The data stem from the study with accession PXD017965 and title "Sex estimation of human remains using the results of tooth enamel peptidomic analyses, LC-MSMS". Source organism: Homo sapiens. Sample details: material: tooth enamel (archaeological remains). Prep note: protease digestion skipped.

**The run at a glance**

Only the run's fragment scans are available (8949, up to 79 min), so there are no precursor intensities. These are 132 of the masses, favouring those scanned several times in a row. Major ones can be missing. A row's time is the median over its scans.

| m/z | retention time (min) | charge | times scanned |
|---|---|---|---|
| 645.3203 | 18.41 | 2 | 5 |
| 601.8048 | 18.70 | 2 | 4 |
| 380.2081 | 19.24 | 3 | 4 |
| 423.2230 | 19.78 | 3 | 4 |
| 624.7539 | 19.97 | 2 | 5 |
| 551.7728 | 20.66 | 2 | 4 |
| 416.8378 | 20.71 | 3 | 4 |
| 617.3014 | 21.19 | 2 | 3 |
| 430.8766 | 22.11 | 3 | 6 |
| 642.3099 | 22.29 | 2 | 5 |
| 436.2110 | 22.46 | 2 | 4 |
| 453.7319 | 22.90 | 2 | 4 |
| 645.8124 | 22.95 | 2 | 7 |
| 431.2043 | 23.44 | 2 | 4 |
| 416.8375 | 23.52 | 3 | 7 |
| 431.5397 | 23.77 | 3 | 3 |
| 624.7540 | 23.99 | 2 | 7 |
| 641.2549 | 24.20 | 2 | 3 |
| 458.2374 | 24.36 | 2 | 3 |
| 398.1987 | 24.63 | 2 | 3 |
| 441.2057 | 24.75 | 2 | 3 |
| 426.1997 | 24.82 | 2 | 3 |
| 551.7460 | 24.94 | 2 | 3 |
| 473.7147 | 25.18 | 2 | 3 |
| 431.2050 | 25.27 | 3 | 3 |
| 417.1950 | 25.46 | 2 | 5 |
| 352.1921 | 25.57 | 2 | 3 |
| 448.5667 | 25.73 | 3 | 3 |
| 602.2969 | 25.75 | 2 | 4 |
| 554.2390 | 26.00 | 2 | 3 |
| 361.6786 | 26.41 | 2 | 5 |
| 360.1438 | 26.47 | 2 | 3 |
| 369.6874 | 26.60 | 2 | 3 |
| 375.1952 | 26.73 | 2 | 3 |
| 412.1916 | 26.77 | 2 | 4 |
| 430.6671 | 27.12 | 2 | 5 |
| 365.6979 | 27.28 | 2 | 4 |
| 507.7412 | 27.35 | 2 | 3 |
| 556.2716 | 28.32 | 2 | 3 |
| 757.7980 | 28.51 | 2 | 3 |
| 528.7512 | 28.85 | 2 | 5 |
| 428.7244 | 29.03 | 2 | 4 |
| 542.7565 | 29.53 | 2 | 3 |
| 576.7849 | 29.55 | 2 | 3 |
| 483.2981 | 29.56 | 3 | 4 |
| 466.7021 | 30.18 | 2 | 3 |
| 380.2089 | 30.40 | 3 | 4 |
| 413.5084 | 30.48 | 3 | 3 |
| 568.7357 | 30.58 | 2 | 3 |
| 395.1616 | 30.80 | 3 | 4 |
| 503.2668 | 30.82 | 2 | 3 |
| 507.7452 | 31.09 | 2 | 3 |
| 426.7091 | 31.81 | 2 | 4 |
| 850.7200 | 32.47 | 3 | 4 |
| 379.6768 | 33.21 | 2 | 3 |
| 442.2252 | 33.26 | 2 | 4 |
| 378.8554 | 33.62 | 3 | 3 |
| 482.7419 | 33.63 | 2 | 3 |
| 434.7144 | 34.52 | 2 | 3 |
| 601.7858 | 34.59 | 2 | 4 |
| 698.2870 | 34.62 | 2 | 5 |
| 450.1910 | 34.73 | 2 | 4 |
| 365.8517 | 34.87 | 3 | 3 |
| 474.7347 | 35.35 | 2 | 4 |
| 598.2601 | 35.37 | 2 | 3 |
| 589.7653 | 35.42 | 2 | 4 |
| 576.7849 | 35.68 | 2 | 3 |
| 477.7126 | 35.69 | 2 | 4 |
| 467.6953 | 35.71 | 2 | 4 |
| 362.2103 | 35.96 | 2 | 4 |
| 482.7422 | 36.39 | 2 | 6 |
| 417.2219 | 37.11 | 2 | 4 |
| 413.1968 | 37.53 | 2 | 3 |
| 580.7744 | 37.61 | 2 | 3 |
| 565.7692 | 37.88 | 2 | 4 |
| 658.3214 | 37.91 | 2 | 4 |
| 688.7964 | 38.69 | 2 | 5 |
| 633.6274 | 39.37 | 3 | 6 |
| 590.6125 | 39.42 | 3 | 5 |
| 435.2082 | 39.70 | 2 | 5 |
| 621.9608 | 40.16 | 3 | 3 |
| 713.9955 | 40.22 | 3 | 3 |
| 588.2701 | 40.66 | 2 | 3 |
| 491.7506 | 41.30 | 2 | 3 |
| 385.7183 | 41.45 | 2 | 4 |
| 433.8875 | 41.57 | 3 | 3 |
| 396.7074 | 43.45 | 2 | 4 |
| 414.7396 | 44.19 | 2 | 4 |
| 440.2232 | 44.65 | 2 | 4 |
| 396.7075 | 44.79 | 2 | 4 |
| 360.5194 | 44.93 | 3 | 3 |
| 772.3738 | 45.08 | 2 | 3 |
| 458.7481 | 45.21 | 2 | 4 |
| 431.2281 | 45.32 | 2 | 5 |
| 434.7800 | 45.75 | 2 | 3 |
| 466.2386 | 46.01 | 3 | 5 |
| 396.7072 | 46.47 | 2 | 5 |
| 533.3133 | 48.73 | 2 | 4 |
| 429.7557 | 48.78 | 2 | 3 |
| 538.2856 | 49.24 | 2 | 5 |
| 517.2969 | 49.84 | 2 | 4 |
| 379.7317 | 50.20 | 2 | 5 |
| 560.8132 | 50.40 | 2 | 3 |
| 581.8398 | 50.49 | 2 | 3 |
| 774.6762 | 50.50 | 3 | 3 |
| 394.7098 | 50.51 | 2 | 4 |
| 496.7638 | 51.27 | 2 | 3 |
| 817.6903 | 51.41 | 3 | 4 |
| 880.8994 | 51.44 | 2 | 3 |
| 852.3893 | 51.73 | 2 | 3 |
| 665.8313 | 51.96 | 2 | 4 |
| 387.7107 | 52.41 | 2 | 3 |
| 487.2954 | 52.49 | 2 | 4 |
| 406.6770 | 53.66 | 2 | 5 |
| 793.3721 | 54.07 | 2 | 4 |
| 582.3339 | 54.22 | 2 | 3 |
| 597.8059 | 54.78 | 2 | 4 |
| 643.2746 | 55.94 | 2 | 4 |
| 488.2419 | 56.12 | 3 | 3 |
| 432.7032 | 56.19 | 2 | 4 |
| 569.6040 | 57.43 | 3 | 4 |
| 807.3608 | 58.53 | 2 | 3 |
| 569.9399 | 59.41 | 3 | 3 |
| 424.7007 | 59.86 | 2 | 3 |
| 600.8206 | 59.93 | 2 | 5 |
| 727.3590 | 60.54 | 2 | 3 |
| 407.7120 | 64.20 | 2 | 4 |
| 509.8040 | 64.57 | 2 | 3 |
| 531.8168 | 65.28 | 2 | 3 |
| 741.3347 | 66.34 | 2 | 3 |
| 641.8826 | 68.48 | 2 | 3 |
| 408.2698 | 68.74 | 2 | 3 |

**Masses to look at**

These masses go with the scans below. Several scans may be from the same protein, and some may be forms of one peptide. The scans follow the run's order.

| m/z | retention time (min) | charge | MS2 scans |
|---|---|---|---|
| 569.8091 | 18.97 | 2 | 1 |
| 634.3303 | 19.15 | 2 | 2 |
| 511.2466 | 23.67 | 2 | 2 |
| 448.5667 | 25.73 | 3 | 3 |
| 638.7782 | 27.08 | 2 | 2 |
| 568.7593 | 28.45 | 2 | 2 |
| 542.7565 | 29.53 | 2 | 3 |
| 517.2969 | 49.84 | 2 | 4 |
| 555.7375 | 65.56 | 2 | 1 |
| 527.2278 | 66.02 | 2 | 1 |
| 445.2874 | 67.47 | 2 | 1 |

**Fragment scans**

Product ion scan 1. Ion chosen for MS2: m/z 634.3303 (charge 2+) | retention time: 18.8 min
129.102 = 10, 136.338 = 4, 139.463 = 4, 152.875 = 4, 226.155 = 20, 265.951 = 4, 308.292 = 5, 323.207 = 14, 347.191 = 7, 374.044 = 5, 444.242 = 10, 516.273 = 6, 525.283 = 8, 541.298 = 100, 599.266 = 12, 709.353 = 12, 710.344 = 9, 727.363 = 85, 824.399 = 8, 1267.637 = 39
Peptide candidates: {"KPKEEDPPKAE": 0.99}
Matched peaks:
m/z 541.298: y5
m/z 727.363: b6
m/z 226.155: b2
m/z 323.207: internal PPK
m/z 599.266: internal PKEED
m/z 709.353: b6-H2O
m/z 444.242: y4
m/z 710.344: b6-NH3
m/z 824.399: b7
m/z 525.283: b9(2+)
m/z 347.191: y3
m/z 516.273: b9-H2O(2+)

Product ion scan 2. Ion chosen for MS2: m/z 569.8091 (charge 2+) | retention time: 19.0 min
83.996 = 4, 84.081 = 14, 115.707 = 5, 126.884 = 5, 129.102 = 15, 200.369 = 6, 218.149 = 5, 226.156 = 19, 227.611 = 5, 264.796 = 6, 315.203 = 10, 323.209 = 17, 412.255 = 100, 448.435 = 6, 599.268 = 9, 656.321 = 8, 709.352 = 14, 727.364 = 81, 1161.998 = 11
Against scan 1, the neutral mass is about 129.04 Da lighter. Recurring here: scan 1's b2 and b6. Moved by the same mass: that scan's y3 to 218.149 (y2 here), y4 to 315.203 (y3 here), y5 to 412.255 (y4 here).
Peptide candidates: {"KPKEEDPPKA": 0.99}
Matched peaks:
m/z 412.255: y4
m/z 727.364: b6
m/z 226.156: b2
m/z 323.209: internal PPK
m/z 709.352: b6-H2O
m/z 84.081: Imm-K-NH3
m/z 315.203: y3
m/z 599.268: internal PKEED
m/z 656.321: y6
m/z 218.149: y2

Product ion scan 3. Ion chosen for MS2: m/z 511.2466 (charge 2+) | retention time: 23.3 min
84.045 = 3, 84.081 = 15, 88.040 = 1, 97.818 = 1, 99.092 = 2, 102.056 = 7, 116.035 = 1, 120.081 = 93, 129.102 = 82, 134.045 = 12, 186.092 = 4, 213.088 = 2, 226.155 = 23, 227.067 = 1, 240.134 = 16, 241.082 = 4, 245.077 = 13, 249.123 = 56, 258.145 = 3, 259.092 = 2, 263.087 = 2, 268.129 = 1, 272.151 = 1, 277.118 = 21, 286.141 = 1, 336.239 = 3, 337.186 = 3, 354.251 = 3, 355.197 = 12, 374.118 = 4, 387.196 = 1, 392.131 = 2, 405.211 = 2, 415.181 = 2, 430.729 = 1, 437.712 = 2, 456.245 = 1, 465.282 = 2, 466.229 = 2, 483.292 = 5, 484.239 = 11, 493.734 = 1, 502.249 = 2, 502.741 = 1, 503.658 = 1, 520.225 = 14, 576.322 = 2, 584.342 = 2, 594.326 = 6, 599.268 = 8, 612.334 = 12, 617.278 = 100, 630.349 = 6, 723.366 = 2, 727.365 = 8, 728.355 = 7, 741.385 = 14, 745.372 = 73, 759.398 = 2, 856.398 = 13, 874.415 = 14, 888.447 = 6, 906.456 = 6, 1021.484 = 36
Peptide candidates: {"FEKPKEED": 0.99}
Matched peaks:
m/z 617.278: y5
m/z 120.081: Imm-F
m/z 745.372: y6
m/z 249.123: a2
m/z 1021.484: p
m/z 226.155: internal KP
m/z 277.118: b2
m/z 240.134: internal EK-H2O
m/z 84.081: Imm-K-NH3
m/z 520.225: y4
m/z 874.415: y7
m/z 856.398: y7-H2O
m/z 245.077: y2-H2O
m/z 134.045: y1
m/z 355.197: internal EKP
m/z 484.239: internal PKEE
m/z 727.365: y6-H2O
m/z 599.268: y5-H2O
m/z 102.056: Imm-E
m/z 888.447: b7
m/z 483.292: internal EKPK
m/z 374.118: y3-H2O
m/z 241.082: internal EE-H2O
m/z 337.186: internal EKP-H2O
m/z 84.045: Imm-E-H2O
m/z 258.145: internal EK
m/z 354.251: internal KPK
m/z 759.398: b6
m/z 437.712: y7(2+)
m/z 259.092: internal EE
m/z 263.087: y2
m/z 405.211: b3
m/z 392.131: y3
m/z 88.040: Imm-D
m/z 116.035: y1-H2O

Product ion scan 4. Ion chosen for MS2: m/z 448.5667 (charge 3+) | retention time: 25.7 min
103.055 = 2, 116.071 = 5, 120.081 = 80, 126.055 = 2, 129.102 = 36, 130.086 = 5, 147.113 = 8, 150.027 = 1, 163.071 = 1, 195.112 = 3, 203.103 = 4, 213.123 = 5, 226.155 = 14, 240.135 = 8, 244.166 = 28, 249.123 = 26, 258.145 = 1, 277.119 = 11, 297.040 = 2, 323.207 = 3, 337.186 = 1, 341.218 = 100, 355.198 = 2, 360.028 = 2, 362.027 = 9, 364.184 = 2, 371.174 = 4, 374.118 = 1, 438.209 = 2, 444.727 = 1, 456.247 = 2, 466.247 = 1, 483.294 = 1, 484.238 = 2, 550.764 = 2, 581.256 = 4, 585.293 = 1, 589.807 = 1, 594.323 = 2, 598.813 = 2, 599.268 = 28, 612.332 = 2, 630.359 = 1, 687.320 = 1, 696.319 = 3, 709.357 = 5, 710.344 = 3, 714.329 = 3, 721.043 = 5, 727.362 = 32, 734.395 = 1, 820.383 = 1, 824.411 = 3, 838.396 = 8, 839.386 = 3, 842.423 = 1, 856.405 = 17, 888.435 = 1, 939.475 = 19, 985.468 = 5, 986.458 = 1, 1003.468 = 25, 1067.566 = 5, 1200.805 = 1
Against scan 3, the neutral mass is about 322.20 Da heavier. Recurring here: that scan's b2 and b7. Shifted by that mass: that scan's y1 to 456.247 (y4 here), y2 to 585.293 (y5 here), y3 to 714.329 (y6 here), y4 to 842.423 (y7 here), y5 to 939.475 (y8 here).
Peptide candidates: {"FEKPKEEDPPK": 0.99}
Matched peaks:
m/z 341.218: y3
m/z 120.081: Imm-F
m/z 129.102: y1-H2O
m/z 244.166: y2
m/z 599.268: internal PKEED
m/z 249.123: a2
m/z 1003.468: b8
m/z 939.475: y8
m/z 226.155: y2-H2O
m/z 277.119: b2
m/z 147.113: y1
m/z 240.135: internal EK-H2O
m/z 1067.566: y9
m/z 985.468: b8-H2O
m/z 130.086: y1-NH3
m/z 824.411: y7-H2O
m/z 195.112: internal PP
m/z 714.329: y6
m/z 323.207: y3-H2O
m/z 696.319: y6-H2O
m/z 484.238: internal PKEE
m/z 550.764: b9(2+)
m/z 355.198: internal EKP
m/z 598.813: y10(2+)
m/z 456.247: y4
m/z 483.294: internal EKPK
m/z 842.423: y7
m/z 444.727: b7(2+)
m/z 888.435: b7
m/z 337.186: internal EKP-H2O
m/z 630.359: b5
m/z 986.458: b8-NH3
m/z 258.145: internal EK
m/z 585.293: y5
m/z 374.118: internal EED
m/z 589.807: y10-H2O(2+)

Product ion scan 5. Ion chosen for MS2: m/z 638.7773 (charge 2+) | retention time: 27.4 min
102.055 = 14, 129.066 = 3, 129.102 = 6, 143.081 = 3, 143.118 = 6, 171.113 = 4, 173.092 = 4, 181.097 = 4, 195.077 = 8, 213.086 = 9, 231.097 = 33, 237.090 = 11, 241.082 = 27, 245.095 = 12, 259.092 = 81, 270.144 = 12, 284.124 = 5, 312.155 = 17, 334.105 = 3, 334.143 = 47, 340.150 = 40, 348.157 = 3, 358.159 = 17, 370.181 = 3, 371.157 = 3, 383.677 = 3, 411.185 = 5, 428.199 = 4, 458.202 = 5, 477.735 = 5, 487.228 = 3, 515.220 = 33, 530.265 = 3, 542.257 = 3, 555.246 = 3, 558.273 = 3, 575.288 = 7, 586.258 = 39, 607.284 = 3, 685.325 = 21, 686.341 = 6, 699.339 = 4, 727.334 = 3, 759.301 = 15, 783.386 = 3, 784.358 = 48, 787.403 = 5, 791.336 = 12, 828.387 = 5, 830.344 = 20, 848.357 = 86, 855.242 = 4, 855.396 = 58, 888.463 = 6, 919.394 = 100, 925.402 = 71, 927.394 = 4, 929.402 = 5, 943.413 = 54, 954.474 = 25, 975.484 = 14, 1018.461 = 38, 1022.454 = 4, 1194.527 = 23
Peptide candidates: {"EEVAGGREDPM[Oxidation]A": 0.99}
Matched peaks:
m/z 919.394: y9
m/z 848.357: y8
m/z 259.092: b2
m/z 925.402: b9-H2O
m/z 855.396: y9-CH4SO
m/z 943.413: b9
m/z 784.358: y8-CH4SO
m/z 334.143: y3
m/z 340.150: b3-H2O
m/z 1018.461: y10
m/z 231.097: a2
m/z 241.082: b2-H2O
m/z 830.344: y8-H2O
m/z 358.159: b3
m/z 102.055: a1
m/z 245.095: internal PM[Oxidation]
m/z 270.144: y3-CH4SO
m/z 791.336: y7
m/z 237.090: y2
m/z 213.086: internal DP
m/z 143.118: internal VA-CO
m/z 828.387: b8
m/z 458.202: internal GRED
m/z 411.185: b4-H2O
m/z 699.339: b7
m/z 173.092: y2-CH4SO
m/z 1022.454: b10-H2O
m/z 171.113: internal VA
m/z 727.334: y7-CH4SO
m/z 129.066: internal AG

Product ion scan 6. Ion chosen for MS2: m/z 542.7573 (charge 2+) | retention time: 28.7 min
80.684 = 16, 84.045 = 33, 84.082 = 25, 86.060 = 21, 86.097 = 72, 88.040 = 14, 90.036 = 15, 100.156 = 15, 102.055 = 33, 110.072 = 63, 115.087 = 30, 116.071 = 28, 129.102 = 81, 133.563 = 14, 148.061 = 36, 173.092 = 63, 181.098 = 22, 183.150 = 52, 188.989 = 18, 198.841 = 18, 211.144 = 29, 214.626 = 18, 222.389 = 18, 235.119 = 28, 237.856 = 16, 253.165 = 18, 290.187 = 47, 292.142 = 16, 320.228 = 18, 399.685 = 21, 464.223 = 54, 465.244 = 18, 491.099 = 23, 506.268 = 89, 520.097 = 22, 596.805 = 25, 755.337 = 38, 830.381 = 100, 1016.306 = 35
Peptide candidates: unassigned

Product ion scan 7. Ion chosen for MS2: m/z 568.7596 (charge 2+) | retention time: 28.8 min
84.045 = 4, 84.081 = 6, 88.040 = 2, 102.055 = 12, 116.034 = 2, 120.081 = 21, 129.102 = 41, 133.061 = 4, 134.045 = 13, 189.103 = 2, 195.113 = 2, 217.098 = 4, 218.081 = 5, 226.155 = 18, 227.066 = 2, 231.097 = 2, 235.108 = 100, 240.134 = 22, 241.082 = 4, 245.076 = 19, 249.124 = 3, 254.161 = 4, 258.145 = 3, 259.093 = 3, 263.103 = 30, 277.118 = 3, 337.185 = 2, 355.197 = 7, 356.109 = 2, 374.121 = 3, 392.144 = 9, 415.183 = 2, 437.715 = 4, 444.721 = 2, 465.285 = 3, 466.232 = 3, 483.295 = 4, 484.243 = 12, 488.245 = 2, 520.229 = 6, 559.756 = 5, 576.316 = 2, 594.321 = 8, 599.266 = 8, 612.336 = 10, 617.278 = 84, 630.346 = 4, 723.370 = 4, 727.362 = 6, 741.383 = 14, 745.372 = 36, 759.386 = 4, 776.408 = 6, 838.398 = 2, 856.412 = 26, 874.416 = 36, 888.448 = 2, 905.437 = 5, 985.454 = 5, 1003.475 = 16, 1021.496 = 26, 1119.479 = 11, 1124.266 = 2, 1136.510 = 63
Compared with scan 3, the neutral mass is about 115.03 Da heavier. Recurring here: that scan's y1, y4, y5 and y6. Shifted by that mass: scan 3's b2 to 392.144 (b3 here), b6 to 874.416 (b7 here), b7 to 1003.475 (b8 here).
Peptide candidates: {"DFEKPKEED": 0.99}
Matched peaks:
m/z 235.108: a2
m/z 617.278: y5
m/z 1136.510: p
m/z 874.416: b7
m/z 745.372: y6
m/z 263.103: b2
m/z 856.412: b7-H2O
m/z 1021.496: y8
m/z 240.134: internal EK-H2O
m/z 120.081: Imm-F
m/z 245.076: y2-H2O
m/z 226.155: internal KP
m/z 1003.475: b8
m/z 134.045: y1
m/z 102.055: Imm-E
m/z 484.243: internal PKEE
m/z 392.144: b3
m/z 599.266: y5-H2O
m/z 355.197: internal EKP
m/z 520.229: y4
m/z 727.362: y6-H2O
m/z 84.081: Imm-K-NH3
m/z 559.756: p-H2O(2+)
m/z 985.454: b8-H2O
m/z 483.295: internal EKPK
m/z 84.045: Imm-E-H2O
m/z 241.082: internal EE-H2O
m/z 437.715: b7(2+)
m/z 277.118: internal FE
m/z 258.145: internal EK
m/z 249.124: internal FE-CO
m/z 259.093: internal EE
m/z 374.121: y3-H2O
m/z 337.185: internal EKP-H2O
m/z 116.034: y1-H2O
m/z 231.097: internal EE-CO
m/z 88.040: a1

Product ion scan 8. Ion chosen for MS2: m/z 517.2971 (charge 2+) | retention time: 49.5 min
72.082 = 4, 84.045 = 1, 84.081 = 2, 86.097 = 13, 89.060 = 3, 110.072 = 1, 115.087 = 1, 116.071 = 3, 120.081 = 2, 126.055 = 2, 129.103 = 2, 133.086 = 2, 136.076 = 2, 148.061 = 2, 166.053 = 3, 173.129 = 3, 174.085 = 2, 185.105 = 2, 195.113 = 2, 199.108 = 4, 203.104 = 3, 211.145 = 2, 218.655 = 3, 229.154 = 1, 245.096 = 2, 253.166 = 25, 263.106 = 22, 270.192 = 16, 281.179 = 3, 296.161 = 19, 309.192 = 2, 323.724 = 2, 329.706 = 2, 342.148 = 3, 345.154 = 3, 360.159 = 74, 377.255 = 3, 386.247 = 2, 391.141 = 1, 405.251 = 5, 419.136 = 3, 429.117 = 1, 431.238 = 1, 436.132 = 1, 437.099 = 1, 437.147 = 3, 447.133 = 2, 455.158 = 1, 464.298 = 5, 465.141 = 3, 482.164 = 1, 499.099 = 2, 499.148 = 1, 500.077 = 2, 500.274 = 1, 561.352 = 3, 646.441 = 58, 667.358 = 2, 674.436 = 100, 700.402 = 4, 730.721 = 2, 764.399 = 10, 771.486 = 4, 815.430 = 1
Peptide candidates: {"LPPPRLPPM[Oxidation]": 0.90}
Matched peaks:
m/z 674.436: b6
m/z 360.159: y3
m/z 646.441: a6
m/z 263.106: y2
m/z 296.161: y3-CH4SO
m/z 270.192: internal RL
m/z 86.097: Imm-L/I
m/z 405.251: b4
m/z 464.298: internal PPRL
m/z 771.486: b7
m/z 199.108: y2-CH4SO
m/z 377.255: a4
m/z 281.179: b5(2+)
m/z 561.352: b5
m/z 342.148: y3-H2O
m/z 166.053: y1
m/z 211.145: b2
m/z 386.247: b7(2+)
m/z 245.096: y2-H2O
m/z 195.113: internal PP

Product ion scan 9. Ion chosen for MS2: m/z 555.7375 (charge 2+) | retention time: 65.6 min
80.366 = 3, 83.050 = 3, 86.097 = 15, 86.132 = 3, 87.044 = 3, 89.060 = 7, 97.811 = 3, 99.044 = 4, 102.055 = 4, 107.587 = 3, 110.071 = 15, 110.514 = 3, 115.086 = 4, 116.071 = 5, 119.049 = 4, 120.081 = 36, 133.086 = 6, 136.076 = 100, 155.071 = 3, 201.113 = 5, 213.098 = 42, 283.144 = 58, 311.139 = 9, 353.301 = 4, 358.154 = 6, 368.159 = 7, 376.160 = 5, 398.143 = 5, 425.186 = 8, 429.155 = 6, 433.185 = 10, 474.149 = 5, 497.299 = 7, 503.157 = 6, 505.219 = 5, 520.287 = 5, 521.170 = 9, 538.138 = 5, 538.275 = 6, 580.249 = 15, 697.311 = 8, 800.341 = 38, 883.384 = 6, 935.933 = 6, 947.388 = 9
Peptide candidates: {"YFGYFGYHG": 0.99}
Matched peaks:
m/z 136.076: Imm-Y
m/z 283.144: a2
m/z 213.098: y2
m/z 800.341: y7
m/z 120.081: Imm-F
m/z 580.249: y5
m/z 110.071: Imm-H
m/z 433.185: y4
m/z 947.388: y8
m/z 311.139: b2
m/z 368.159: b3
m/z 505.219: internal FGYH
m/z 376.160: y3

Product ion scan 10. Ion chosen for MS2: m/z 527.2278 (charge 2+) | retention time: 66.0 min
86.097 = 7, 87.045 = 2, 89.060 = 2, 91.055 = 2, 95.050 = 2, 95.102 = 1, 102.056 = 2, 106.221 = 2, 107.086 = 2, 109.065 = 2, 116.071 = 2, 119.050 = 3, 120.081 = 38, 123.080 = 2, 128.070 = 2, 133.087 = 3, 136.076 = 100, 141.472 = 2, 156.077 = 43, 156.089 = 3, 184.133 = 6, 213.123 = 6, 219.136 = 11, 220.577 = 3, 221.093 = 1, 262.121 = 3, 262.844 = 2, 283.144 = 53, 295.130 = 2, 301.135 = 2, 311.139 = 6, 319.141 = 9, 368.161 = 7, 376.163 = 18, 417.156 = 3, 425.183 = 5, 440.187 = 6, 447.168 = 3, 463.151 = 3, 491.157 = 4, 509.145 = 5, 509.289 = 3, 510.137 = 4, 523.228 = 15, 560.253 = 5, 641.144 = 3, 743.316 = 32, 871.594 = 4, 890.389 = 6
Compared with scan 9, this peptide measures about 57.02 Da lighter. Shared peaks include scan 9's b2 and b3. Moved by the same mass: that scan's y2 to 156.077 (y1 here), y3 to 319.141 (y2 here), y4 to 376.163 (y3 here), y5 to 523.228 (y4 here), y7 to 743.316 (y6 here).
Peptide candidates: {"YFGYFGYH": 0.99}
Matched peaks:
m/z 136.076: Imm-Y
m/z 283.144: a2
m/z 156.077: y1
m/z 120.081: Imm-F
m/z 743.316: y6
m/z 376.163: y3
m/z 523.228: y4
m/z 319.141: y2
m/z 368.161: b3
m/z 890.389: y7
m/z 311.139: b2
m/z 425.183: internal GYFG
m/z 262.121: y4(2+)
m/z 221.093: internal GY

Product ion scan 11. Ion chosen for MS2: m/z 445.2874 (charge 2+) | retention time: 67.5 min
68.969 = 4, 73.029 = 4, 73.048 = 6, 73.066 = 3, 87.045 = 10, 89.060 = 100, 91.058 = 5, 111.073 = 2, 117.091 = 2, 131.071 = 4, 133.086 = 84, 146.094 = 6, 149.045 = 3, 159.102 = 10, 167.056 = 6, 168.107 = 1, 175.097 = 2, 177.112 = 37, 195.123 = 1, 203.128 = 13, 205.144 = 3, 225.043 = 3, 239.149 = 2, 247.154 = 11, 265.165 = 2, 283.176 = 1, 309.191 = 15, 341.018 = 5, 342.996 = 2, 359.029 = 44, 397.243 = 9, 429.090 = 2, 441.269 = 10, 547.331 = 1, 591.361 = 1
Peptide candidates: unidentified

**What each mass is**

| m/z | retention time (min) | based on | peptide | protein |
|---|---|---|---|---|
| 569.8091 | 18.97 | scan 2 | KPKEEDPPKA | ENAM |
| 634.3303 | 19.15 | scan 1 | KPKEEDPPKAE | ENAM |
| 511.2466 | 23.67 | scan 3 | FEKPKEED | ENAM |
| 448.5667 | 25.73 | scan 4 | FEKPKEEDPPK | ENAM |
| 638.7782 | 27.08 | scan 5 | EEVAGGREDPM[Oxidation]A | AMBN |
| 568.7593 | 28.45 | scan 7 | DFEKPKEED | ENAM |
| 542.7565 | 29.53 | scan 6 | unknown | - |
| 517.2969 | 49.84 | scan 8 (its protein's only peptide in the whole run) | LPPPRLPPM[Oxidation] | DHX30 (rests on one peptide) |
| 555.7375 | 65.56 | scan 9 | YFGYFGYHG | ENAM |
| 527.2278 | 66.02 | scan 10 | YFGYFGYH | ENAM |
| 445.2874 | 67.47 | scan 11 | unknown | - |

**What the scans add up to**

- Scans 1, 2, 3, 4, 7, 9 and 10: 7 peptides of Enamelin (ENAM, Q9NRM1). These scans cover residues 199-207 and 223-236 of its 1142 residues.